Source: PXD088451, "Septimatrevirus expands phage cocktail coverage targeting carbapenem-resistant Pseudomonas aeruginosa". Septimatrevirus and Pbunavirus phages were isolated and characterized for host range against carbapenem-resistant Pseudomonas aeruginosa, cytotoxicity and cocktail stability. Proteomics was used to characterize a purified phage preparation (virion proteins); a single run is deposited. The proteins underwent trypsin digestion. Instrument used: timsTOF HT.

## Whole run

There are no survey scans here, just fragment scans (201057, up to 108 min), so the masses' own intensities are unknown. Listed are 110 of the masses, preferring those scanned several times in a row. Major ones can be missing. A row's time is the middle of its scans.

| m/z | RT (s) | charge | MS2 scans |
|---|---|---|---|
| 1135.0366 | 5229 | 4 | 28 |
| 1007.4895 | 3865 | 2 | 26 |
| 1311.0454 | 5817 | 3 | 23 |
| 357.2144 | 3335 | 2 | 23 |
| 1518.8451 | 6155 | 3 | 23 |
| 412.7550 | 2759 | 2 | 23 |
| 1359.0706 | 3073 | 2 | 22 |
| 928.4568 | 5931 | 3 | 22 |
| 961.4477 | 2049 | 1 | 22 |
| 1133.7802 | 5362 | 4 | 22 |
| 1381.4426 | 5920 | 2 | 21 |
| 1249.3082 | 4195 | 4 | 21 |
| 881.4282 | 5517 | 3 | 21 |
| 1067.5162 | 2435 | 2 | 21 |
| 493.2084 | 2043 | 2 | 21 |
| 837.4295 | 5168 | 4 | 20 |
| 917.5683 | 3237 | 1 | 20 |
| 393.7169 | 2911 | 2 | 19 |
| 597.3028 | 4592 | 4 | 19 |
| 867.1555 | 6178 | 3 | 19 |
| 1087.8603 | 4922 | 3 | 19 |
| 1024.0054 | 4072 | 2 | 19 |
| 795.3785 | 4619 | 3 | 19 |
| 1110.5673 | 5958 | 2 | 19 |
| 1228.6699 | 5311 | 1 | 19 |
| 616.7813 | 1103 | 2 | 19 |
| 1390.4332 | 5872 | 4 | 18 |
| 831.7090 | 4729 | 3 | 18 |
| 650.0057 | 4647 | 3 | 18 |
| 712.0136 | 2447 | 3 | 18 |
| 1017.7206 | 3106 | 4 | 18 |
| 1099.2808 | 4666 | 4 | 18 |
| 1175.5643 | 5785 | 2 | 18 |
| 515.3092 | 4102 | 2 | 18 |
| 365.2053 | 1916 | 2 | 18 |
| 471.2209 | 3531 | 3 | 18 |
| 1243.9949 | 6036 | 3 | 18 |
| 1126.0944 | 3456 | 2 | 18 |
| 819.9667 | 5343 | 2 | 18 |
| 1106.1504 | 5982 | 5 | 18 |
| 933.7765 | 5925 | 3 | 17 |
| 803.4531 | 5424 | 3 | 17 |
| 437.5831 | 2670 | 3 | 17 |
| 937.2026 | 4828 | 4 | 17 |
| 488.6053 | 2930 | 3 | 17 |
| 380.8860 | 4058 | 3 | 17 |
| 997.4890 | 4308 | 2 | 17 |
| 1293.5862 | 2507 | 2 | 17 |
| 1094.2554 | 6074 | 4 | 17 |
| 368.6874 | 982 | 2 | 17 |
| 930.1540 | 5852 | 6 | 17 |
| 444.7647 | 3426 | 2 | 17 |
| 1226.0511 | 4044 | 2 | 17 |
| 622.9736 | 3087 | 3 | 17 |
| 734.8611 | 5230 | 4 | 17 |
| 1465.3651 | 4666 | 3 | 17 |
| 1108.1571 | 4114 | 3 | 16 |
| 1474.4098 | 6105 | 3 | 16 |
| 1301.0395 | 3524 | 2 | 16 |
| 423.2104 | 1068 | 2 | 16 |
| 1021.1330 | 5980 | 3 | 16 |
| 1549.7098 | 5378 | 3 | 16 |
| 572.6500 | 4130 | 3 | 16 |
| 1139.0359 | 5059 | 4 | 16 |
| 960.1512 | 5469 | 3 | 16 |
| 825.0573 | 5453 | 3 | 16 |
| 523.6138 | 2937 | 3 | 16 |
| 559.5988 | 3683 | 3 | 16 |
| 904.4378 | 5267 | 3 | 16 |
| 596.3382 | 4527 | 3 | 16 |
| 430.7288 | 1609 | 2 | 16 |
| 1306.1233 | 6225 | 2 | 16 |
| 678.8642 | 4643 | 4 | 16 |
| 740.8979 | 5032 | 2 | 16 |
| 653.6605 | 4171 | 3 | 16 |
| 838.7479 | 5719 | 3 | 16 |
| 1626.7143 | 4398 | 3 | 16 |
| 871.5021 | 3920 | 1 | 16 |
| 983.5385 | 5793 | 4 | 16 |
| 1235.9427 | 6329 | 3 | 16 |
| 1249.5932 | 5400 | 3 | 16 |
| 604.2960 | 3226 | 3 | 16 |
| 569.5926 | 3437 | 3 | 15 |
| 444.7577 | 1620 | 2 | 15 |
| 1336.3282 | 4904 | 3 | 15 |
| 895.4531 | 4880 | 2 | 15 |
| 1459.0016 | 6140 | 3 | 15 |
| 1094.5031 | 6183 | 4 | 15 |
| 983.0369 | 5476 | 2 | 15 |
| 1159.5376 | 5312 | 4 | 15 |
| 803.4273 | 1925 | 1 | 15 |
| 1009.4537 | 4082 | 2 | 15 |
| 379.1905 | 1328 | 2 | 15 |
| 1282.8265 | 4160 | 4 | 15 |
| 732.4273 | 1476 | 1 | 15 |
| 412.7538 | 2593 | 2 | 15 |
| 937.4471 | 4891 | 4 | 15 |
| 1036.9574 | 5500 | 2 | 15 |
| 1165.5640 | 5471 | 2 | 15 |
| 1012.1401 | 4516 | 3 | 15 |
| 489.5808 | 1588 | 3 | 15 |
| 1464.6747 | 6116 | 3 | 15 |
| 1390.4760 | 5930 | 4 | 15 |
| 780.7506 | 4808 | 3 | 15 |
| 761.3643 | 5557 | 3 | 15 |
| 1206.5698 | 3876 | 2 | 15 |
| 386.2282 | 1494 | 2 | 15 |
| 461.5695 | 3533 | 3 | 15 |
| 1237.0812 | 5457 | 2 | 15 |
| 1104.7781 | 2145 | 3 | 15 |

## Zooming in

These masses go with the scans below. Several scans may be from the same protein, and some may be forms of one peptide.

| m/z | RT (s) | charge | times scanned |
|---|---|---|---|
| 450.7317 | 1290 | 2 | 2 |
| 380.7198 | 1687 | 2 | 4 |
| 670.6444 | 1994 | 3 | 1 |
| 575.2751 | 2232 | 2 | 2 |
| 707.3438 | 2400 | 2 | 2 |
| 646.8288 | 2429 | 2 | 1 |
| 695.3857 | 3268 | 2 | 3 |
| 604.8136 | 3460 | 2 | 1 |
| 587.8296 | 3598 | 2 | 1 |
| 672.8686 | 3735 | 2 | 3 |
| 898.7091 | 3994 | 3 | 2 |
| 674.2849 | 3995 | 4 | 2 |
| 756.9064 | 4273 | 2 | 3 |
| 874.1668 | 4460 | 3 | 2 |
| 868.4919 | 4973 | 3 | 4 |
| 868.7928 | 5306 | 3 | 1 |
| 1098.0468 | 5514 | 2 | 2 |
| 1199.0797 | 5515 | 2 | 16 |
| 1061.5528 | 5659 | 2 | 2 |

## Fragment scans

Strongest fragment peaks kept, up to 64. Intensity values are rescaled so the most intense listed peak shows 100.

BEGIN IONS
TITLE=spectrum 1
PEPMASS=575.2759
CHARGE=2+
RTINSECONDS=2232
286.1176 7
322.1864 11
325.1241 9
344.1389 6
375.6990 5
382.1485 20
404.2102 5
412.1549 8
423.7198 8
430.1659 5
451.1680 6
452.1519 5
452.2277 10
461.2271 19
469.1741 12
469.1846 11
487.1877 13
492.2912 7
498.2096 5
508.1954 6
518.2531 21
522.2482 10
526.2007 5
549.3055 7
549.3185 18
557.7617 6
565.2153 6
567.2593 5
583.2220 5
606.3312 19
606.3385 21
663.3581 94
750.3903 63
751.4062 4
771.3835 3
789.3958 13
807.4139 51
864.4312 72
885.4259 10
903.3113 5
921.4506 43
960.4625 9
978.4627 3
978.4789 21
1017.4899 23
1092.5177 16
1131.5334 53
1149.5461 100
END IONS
Best hit: GGGGGGGSGGGGIFR
Certainty: 0.99
Peak identities: b5 at 286.12, y2 at 322.19, b6-H2O at 325.12, y8++ at 375.70, b7-H2O at 382.15, y9++ at 404.21, y10-H2O++ at 423.72, y11-H2O++ at 452.23, y11++ at 461.23, b8-H2O at 469.17, b8 at 487.19, y4 at 492.29, y13++ at 518.25, b9-H2O at 526.20, y5 at 549.32, b10-H2O at 583.22, y6 at 606.34, y7 at 663.36, y8 at 750.39, y9-H2O at 789.40, y9 at 807.41, y10 at 864.43, y11 at 921.45, y12-H2O at 960.46, y12 at 978.48, y13-H2O at 1017.49, y14 at 1092.52, p at 1149.55

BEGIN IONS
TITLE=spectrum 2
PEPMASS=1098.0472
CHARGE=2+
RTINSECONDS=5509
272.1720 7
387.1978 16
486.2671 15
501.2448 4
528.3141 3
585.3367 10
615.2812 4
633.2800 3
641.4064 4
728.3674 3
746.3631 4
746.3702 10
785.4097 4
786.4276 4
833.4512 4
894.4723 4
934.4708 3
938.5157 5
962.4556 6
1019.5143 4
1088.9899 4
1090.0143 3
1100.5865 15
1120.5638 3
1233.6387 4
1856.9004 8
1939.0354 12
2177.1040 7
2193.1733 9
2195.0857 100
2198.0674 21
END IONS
Best hit: EFIDQISEITGETFVVDPR
Certainty: 0.99
Peak identities: y2 at 272.17, y3 at 387.20, y4 at 486.27, y5 at 585.34, b5-H2O at 615.28, b5 at 633.28, b6-H2O at 728.37, b6 at 746.37, y7 at 833.45, b8 at 962.46, y9 at 1019.51, y10 at 1120.56, y11 at 1233.64, p at 2195.09

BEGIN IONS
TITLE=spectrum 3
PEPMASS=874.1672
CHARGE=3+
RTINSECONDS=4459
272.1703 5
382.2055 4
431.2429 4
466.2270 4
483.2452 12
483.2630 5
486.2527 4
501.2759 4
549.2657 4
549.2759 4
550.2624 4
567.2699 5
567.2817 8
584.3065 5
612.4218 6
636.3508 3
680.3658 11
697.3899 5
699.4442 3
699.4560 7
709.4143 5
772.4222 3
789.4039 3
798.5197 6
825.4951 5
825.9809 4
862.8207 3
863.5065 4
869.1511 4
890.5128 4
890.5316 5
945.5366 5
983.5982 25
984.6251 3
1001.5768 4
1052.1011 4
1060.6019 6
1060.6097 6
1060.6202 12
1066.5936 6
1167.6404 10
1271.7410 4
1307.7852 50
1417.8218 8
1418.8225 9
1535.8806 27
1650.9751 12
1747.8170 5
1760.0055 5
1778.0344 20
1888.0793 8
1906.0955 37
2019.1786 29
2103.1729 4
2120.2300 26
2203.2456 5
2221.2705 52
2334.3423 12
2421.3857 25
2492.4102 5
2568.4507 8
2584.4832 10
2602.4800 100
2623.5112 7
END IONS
Best hit: QASLTTLQQITQPQVGQVSLVKPR
Certainty: 0.99
Peak identities: y2 at 272.17, b4-H2O at 382.21, b5-H2O at 483.26, b5 at 501.28, b6-H2O at 584.31, y5 at 612.42, b7-H2O at 697.39, y6 at 699.46, y13-H2O++ at 709.41, y7 at 798.52, y15++ at 825.50, y9 at 983.60, y18-NH3++ at 1001.58, y19-NH3++ at 1052.10, y19++ at 1060.61, b10-H2O at 1066.59, b11-H2O at 1167.64, y12 at 1307.79, y13-H2O at 1417.82, y13-NH3 at 1418.82, y16-H2O at 1760.01, y16 at 1778.03, y17-H2O at 1888.08, y17 at 1906.10, y18 at 2019.18, y19-NH3 at 2103.17, y19 at 2120.23, b21-H2O at 2203.25, y20 at 2221.27, y21 at 2334.34, y22 at 2421.39, y23 at 2492.41

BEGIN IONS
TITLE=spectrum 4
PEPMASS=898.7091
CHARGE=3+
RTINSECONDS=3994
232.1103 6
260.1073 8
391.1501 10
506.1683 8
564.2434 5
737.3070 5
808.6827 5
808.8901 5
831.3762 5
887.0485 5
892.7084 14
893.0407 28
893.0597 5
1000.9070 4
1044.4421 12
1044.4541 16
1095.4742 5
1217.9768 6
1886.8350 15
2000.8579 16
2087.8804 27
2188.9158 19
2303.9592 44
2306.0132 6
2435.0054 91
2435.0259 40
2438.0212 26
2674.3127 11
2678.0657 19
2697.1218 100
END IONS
Best hit: C[Carbamidomethyl]VMDTSDAEIVFDEAGVC[Carbamidomethyl]NHC[Carbamidomethyl]HK
Certainty: 0.90
Peak identities: a2 at 232.11, b2 at 260.11, b3 at 391.15, b4 at 506.17, y4-NH3 at 564.24, y12++ at 737.31, p-H2O+++ at 892.71, p-NH3+++ at 893.04, y18++ at 1044.45, y17 at 2000.86, y18 at 2087.88, y19 at 2188.92, y20 at 2303.96, y21 at 2435.01

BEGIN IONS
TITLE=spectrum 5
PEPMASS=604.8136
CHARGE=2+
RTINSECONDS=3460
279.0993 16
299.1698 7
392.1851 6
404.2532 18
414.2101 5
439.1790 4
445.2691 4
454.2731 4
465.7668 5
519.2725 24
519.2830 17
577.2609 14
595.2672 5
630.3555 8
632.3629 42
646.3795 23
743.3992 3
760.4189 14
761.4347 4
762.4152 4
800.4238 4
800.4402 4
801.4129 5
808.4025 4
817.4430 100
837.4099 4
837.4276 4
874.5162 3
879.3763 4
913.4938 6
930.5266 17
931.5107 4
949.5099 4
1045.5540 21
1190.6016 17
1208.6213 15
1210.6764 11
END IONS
Best hit: YDLGQLN[Deamidated]GSLK
Certainty: 0.99
Peak identities: b2 at 279.10, LGQ internal at 299.17, b3 at 392.19, y4 at 404.25, y9++ at 465.77, y5 at 519.27, b5 at 577.26, y6 at 632.36, y7-NH3 at 743.40, y7 at 760.42, y8-NH3 at 800.42, y8 at 817.44, y9-NH3 at 913.49, y9 at 930.53, y10 at 1045.55, p at 1208.62

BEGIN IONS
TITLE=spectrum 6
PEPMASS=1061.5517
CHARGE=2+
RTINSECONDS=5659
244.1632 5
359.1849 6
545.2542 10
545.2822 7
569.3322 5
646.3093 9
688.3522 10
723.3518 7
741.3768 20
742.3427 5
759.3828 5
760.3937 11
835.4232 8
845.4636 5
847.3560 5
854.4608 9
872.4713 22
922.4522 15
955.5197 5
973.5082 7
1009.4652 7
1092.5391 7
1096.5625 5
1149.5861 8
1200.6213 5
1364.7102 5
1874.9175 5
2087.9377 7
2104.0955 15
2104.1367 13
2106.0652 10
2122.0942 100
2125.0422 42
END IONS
Best hit: SESLQTLITGGISFDTLDPK
Certainty: 0.99
Peak identities: y2 at 244.16, b5 at 545.25, b6 at 646.31, y6 at 688.35, b7-H2O at 741.38, b7 at 759.38, y7 at 835.42, b8-H2O at 854.46, b8 at 872.47, y8 at 922.45, b9-H2O at 955.52, b9 at 973.51, y10 at 1092.54, y11 at 1149.59, p at 2122.09

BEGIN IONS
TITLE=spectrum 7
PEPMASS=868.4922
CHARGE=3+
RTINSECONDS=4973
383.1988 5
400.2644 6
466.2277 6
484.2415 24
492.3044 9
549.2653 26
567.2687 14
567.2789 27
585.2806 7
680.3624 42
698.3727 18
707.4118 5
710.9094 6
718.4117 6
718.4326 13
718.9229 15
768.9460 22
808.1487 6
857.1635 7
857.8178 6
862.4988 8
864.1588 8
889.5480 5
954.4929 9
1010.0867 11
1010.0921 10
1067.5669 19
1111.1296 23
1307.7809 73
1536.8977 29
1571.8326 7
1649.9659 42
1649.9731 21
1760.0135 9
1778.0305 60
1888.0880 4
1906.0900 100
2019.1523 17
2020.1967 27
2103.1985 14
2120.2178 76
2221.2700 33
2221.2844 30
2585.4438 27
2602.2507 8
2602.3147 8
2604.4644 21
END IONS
Relative to scan 3, this peptide measures about 17.03 Da lighter. Shared peaks include that scan's y12, y16, y17, y18, y19 and y20. Moved by the same mass: scan 3's b5 to 484.24.
Best hit: [Gln->pyro-Glu]-QASLTTLQQITQPQVGQVSLVKPR
Certainty: 0.90
Peak identities: b4 at 383.20, y3 at 400.26, b5-H2O at 466.23, b5 at 484.24, y9++ at 492.30, b6-H2O at 567.28, b6 at 585.28, b7-H2O at 680.36, b7 at 698.37, y13++ at 718.43, y14++ at 768.95, p-H2O+++ at 862.50, b9 at 954.49, y18++ at 1010.09, b10 at 1067.57, y20++ at 1111.13, y12 at 1307.78, y14 at 1536.90, y15 at 1649.97, y16-H2O at 1760.01, y16 at 1778.03, y17-H2O at 1888.09, y17 at 1906.09, y18 at 2019.15, y19-NH3 at 2103.20, y19 at 2120.22, y20 at 2221.27

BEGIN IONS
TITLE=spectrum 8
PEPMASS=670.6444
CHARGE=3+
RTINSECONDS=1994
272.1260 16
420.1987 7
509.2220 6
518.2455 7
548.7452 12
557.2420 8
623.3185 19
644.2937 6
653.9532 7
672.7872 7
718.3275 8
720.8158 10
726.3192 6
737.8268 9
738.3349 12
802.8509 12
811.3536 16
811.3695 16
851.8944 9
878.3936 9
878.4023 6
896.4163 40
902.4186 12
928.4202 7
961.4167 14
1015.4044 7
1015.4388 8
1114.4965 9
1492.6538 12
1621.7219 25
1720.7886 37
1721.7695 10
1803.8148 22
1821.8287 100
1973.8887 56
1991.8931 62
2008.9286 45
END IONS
Best hit: STTVEGHTDSVGTDAYNQK
Certainty: 0.99
Peak identities: b3-H2O at 272.13, y7++ at 420.20, b5 at 518.25, b11-H2O++ at 548.75, y5 at 623.32, y13++ at 718.33, b15-H2O++ at 720.82, y14-H2O++ at 737.83, y6 at 738.33, y15-NH3++ at 802.85, b16++ at 811.35, y16-H2O++ at 851.89, y8-H2O at 878.40, y8 at 896.42, y17-H2O++ at 902.42, b10 at 1015.44, b11 at 1114.50, y14 at 1492.65, b16 at 1621.72, y16 at 1720.79, y17-H2O at 1803.81, y17 at 1821.83

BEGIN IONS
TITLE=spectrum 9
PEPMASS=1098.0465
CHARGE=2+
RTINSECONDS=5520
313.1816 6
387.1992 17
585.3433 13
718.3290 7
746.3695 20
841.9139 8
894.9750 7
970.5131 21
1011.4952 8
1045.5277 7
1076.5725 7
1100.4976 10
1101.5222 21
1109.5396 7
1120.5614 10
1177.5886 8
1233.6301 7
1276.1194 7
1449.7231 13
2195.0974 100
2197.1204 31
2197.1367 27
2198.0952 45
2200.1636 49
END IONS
Same precursor as scan 2 and at about the same time. Shared peaks include scan 2's b6, y3, y5, y10 and y11.
Best hit: EFIDQISEITGETFVVDPR
Certainty: 0.90
Peak identities: y3 at 387.20, y5 at 585.34, b6 at 746.37, y10 at 1120.56, y11 at 1233.63, y13 at 1449.72, p at 2195.10

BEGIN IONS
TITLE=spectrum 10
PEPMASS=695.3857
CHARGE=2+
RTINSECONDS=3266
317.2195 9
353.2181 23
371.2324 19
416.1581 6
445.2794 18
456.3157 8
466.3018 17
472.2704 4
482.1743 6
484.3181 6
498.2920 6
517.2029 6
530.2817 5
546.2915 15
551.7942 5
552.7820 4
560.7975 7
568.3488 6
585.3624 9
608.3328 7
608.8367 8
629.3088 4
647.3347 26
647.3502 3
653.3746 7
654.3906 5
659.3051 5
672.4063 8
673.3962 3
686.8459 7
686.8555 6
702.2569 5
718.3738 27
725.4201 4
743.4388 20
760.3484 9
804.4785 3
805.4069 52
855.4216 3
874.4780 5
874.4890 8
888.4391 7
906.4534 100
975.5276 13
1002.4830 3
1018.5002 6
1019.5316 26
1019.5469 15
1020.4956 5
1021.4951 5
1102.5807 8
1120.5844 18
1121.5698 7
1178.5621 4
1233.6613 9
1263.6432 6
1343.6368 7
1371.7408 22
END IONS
Best hit: GVLTITSATGENVK
Certainty: 0.99
Peak identities: b4-H2O at 353.22, b4 at 371.23, a5 at 456.32, b5-H2O at 466.30, b5 at 484.32, y5 at 546.29, y11-H2O++ at 551.79, y11++ at 560.80, b6 at 585.36, y12-H2O++ at 608.33, y12-NH3++ at 608.84, y6 at 647.33, b7-H2O at 654.39, y7 at 718.37, b8-H2O at 725.42, b8 at 743.44, y8 at 805.41, y9-H2O at 888.44, y9 at 906.45, y10 at 1019.53, y11-H2O at 1102.58, y11 at 1120.58, y12 at 1233.66

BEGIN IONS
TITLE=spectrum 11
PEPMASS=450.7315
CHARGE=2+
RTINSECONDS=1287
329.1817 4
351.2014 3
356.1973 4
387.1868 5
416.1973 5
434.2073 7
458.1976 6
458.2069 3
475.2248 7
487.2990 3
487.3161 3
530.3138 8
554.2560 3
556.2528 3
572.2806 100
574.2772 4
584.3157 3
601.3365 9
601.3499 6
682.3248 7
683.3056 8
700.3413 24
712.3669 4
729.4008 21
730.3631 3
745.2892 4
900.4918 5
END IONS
Best hit: SIQPQGDR
Certainty: 0.75
Not ruled out: other, probability 0.25
Peak identities: b3 at 329.18, y4-NH3 at 458.20, y4 at 475.22, y5 at 572.28, y6-H2O at 682.32, y6-NH3 at 683.31, y6 at 700.34

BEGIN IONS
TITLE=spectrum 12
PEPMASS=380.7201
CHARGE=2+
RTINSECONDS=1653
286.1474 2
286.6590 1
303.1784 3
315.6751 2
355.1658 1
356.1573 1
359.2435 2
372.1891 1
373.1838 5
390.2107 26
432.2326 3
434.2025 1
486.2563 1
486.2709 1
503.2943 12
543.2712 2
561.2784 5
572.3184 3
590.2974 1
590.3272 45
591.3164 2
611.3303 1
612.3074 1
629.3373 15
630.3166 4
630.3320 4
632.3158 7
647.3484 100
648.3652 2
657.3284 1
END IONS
Best hit: LGSLSQR
Certainty: 0.98
Peak identities: y5-H2O++ at 286.66, y2 at 303.18, y3-NH3 at 373.18, y3 at 390.21, y4-NH3 at 486.27, y4 at 503.29, y5-H2O at 572.32, y5 at 590.33, y6-H2O at 629.34, y6-NH3 at 630.32, y6 at 647.35

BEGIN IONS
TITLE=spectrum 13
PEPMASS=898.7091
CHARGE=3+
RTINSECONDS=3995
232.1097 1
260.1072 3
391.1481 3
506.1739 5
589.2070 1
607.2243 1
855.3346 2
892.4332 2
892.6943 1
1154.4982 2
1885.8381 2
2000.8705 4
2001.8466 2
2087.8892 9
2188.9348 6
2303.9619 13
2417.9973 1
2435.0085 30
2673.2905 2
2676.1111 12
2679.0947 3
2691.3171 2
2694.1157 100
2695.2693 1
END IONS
The same precursor as scan 4 and at about the same time. Shared peaks include scan 4's b2, b3, b4, y17, y18, y19, y20 and y21.
Best hit: C[Carbamidomethyl]VMDTSDAEIVFDEAGVC[Carbamidomethyl]NHC[Carbamidomethyl]HK
Certainty: 0.90
Peak identities: a2 at 232.11, b2 at 260.11, b3 at 391.15, b4 at 506.17, b5-H2O at 589.21, b5 at 607.22, y6 at 855.33, p-H2O+++ at 892.69, y16 at 1885.84, y17 at 2000.87, y18 at 2087.89, y19 at 2188.93, y20 at 2303.96, y21-NH3 at 2418.00, y21 at 2435.01, p at 2694.12

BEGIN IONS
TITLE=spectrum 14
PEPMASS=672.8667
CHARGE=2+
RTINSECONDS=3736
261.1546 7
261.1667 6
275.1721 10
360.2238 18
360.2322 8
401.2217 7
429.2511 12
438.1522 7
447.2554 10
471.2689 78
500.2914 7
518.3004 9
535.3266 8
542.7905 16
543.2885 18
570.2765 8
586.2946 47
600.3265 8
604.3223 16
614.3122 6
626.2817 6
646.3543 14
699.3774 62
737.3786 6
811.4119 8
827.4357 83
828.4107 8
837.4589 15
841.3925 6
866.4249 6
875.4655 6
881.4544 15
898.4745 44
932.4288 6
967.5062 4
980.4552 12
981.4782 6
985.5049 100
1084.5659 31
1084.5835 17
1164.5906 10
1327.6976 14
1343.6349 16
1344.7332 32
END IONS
Best hit: FLVSAQLDPQAR
Certainty: 0.99
Peak identities: b3 at 360.23, b4-H2O at 429.25, b4 at 447.26, y4 at 471.27, b5-H2O at 500.29, b5 at 518.30, y10++ at 542.79, y10++ isotope at 543.29, y5 at 586.29, b6 at 646.35, y6 at 699.38, y7 at 827.44, y8-NH3 at 881.45, y8 at 898.47, y9 at 985.50, y10 at 1084.57, p at 1344.73

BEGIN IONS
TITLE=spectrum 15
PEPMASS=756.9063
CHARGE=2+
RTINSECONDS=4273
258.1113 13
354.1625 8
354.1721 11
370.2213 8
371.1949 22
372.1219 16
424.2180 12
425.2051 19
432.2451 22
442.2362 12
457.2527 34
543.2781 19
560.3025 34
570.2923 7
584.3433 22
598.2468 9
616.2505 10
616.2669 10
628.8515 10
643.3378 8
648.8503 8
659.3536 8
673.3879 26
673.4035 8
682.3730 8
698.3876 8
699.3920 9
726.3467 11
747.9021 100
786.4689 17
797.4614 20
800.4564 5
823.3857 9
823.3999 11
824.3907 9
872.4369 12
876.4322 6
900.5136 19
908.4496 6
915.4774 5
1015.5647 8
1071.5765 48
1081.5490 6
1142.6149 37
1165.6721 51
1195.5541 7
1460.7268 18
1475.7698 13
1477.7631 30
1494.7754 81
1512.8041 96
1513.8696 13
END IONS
Best hit: QELAGNNLLQDLGK
Certainty: 0.99
Peak identities: b2 at 258.11, b3-NH3 at 354.16, b3 at 371.19, b4-H2O at 424.22, b4-NH3 at 425.21, y4 at 432.25, y5-NH3 at 543.28, y5 at 560.30, y6 at 673.39, p-H2O++ at 747.90, y7 at 786.47, b8-NH3 at 823.40, y8 at 900.51, y10 at 1071.58, y11 at 1142.61, p at 1512.80

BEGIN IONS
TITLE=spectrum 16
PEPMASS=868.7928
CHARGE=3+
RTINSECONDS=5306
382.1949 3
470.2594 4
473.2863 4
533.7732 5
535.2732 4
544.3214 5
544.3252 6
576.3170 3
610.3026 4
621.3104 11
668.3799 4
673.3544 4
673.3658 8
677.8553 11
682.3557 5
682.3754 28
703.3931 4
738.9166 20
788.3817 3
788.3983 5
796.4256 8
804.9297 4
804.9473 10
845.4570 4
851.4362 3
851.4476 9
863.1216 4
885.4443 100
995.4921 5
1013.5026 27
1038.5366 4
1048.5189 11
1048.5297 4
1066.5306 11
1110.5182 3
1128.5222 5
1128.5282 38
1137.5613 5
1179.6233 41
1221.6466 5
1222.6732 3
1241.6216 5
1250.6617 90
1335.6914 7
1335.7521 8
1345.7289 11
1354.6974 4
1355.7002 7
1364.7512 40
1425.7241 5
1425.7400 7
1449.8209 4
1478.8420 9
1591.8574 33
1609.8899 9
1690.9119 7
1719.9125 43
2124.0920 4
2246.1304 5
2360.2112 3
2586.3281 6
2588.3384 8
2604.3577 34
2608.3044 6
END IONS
Best hit: MHLVEGLASQLALLDQPDEANIAR
Certainty: 0.99
Peak identities: b3 at 382.19, LLDQ internal at 470.26, y4 at 473.29, b10++ at 533.77, y5 at 544.32, b5 at 610.30, y11++ at 621.31, y6 at 673.37, y12++ at 677.86, b13++ at 682.38, b14++ at 738.92, y7 at 788.38, b15++ at 796.43, b8 at 851.45, p-NH3+++ at 863.12, y8 at 885.44, y9-H2O at 995.49, y9 at 1013.50, a10 at 1038.54, b10-H2O at 1048.53, b10 at 1066.53, y10-H2O at 1110.52, y10 at 1128.53, b11 at 1179.62, y11 at 1241.62, b12 at 1250.66, b13-H2O at 1345.73, y12 at 1354.70, y13 at 1425.74, b15 at 1591.86, b16 at 1719.91, y20 at 2124.09, b21 at 2246.13, p at 2604.36

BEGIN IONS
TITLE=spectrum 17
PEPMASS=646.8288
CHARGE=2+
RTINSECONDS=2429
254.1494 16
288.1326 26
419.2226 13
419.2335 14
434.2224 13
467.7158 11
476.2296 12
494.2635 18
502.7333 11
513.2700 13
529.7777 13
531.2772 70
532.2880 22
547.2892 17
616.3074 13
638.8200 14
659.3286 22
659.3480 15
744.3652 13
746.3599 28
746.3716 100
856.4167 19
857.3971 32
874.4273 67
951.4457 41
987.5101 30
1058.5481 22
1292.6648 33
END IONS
Best hit: FSALQSQPDATK
Certainty: 0.99
Peak identities: b3-H2O at 288.13, b4 at 419.23, y4 at 434.22, y9++ at 494.26, y5-H2O at 513.27, y10++ at 529.78, y5 at 531.28, b5 at 547.29, b6-H2O at 616.31, y6 at 659.33, b7-H2O at 744.37, y7 at 746.37, y8-H2O at 856.42, y8-NH3 at 857.40, y8 at 874.43, y9 at 987.51, y10 at 1058.55

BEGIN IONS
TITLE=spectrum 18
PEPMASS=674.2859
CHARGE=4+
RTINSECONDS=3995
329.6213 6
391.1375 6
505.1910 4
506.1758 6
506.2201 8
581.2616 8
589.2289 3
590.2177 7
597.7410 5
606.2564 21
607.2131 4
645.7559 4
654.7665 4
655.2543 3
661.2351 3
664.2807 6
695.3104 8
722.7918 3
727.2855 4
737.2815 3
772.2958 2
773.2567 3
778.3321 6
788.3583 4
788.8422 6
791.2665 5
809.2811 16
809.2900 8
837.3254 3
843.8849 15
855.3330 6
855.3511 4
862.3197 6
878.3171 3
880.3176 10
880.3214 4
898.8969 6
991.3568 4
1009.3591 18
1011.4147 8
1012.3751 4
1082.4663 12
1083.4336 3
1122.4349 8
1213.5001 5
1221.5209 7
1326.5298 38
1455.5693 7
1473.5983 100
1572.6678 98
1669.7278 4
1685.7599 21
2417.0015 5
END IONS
Same neutral mass as scan 13, in a different charge state and at about the same time. The peaks in common include that scan's b4, b5 and y6.
Best hit: C[Carbamidomethyl]VMDTSDAEIVFDEAGVC[Carbamidomethyl]NHC[Carbamidomethyl]HK
Certainty: 0.99
Peak identities: b4 at 506.18, y8++ at 506.22, y4 at 581.26, y10-NH3++ at 597.74, y10++ at 606.26, b5 at 607.21, y11-H2O++ at 654.77, y11-NH3++ at 655.25, y5 at 695.31, y13-NH3++ at 778.33, b7-H2O at 791.27, b7 at 809.28, y6 at 855.33, b8-H2O at 862.32, b8 at 880.32, y15-H2O++ at 898.90, b9-H2O at 991.36, b9 at 1009.36, y8 at 1011.41, y9 at 1082.47, b10 at 1122.43, b11 at 1221.52, y11 at 1326.53, y12-H2O at 1455.57, y12 at 1473.60, y13 at 1572.67, y14 at 1685.76, y21-H2O at 2417.00

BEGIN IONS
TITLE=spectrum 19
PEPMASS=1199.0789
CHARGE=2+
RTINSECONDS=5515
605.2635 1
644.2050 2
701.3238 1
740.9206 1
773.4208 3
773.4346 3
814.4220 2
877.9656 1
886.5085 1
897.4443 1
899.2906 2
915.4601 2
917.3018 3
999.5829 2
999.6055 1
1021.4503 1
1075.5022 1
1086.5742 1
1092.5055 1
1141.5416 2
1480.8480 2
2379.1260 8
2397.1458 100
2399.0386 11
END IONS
Best hit: no confident match

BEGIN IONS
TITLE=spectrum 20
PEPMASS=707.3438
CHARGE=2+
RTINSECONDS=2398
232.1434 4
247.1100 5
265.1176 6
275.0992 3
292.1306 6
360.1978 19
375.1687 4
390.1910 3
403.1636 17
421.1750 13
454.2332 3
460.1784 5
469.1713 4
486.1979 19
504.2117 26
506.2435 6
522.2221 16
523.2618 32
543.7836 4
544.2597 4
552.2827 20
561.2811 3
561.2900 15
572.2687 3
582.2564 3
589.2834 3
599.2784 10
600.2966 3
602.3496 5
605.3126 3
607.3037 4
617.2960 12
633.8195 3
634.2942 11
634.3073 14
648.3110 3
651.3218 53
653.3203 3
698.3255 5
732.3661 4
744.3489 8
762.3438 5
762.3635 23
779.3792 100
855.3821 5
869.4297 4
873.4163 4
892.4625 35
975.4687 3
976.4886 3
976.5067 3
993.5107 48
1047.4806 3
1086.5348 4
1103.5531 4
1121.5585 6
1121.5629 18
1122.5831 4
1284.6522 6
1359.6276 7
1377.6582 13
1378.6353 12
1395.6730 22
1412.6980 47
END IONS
Best hit: EYQTLQQYQGR
Certainty: 0.99
Peak identities: y2 at 232.14, a2 at 265.12, b2-H2O at 275.10, YQ internal at 292.13, y3 at 360.20, y6++ at 390.19, b3-H2O at 403.16, b3 at 421.18, b4-H2O at 504.21, y4-NH3 at 506.24, b4 at 522.22, y4 at 523.26, y9-H2O++ at 552.28, y9++ at 561.29, b5-H2O at 617.30, y10-H2O++ at 633.82, y5-NH3 at 634.29, y10-NH3++ at 634.31, y5 at 651.32, p-H2O++ at 698.33, y6-NH3 at 762.34, y6 at 779.38, b7-H2O at 873.42, y7 at 892.46, y8-NH3 at 976.49, y8 at 993.51, y9-H2O at 1103.55, y9 at 1121.56, y10 at 1284.65

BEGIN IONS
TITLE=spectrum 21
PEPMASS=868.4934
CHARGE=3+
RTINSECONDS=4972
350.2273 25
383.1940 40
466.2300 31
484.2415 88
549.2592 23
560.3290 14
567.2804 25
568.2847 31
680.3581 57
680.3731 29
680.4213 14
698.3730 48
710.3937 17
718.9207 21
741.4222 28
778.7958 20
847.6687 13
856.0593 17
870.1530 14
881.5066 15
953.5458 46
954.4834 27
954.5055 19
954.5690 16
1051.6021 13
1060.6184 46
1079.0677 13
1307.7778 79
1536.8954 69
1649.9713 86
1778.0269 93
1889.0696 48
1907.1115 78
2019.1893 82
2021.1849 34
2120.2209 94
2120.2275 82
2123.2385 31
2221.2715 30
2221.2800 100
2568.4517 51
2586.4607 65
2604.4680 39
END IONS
Same precursor as scan 7 and at about the same time. Shared peaks include scan 7's b9, y12, y14, y15, y16, y18, y19 and y20.
Best hit: [Gln->pyro-Glu]-QASLTTLQQITQPQVGQVSLVKPR
Certainty: 0.90
Peak identities: y6++ at 350.23, b4 at 383.19, b5-H2O at 466.23, b5 at 484.24, b6-H2O at 567.28, b7-H2O at 680.36, b7 at 698.37, y17++ at 953.55, b9 at 954.48, y19-H2O++ at 1051.60, y19++ at 1060.62, y12 at 1307.78, y14 at 1536.90, y15 at 1649.97, y16 at 1778.03, y17-NH3 at 1889.07, y18 at 2019.19, y19 at 2120.22, y20 at 2221.27

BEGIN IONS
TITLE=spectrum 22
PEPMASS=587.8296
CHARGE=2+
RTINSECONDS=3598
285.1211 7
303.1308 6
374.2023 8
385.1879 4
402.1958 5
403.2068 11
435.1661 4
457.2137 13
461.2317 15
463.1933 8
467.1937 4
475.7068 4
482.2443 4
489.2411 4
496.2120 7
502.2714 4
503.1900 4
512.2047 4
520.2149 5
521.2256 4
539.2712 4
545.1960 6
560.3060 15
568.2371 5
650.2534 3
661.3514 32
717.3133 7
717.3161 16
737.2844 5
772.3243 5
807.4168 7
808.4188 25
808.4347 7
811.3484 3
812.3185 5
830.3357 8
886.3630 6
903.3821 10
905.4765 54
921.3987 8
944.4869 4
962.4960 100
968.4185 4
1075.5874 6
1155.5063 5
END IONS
Best hit: VLGPFTVGEGAK
Certainty: 0.99
Peak identities: y5 at 461.23, y6 at 560.31, y7 at 661.35, y8 at 808.42, y9 at 905.48, y10-H2O at 944.49, y10 at 962.50, y11 at 1075.59

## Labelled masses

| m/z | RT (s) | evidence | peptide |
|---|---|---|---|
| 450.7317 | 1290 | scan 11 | SIQPQGDR (uncertain) |
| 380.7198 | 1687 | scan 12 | LGSLSQR |
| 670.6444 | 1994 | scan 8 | STTVEGHTDSVGTDAYNQK |
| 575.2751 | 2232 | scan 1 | GGGGGGGSGGGGIFR |
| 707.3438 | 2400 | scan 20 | EYQTLQQYQGR |
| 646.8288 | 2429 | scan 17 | FSALQSQPDATK |
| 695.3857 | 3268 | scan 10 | GVLTITSATGENVK |
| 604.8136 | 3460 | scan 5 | YDLGQLN[Deamidated]GSLK |
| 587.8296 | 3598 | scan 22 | VLGPFTVGEGAK |
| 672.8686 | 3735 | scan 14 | FLVSAQLDPQAR |
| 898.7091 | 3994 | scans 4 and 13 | C[Carbamidomethyl]VMDTSDAEIVFDEAGVC[Carbamidomethyl]NHC[Carbamidomethyl]HK |
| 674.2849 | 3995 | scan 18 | C[Carbamidomethyl]VMDTSDAEIVFDEAGVC[Carbamidomethyl]NHC[Carbamidomethyl]HK |
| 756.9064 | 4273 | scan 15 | QELAGNNLLQDLGK |
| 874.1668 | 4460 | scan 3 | QASLTTLQQITQPQVGQVSLVKPR |
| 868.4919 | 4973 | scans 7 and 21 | [Gln->pyro-Glu]-QASLTTLQQITQPQVGQVSLVKPR |
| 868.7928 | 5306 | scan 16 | MHLVEGLASQLALLDQPDEANIAR |
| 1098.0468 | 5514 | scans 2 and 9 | EFIDQISEITGETFVVDPR |
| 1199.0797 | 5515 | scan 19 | unknown |
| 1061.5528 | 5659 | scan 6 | SESLQTLITGGISFDTLDPK |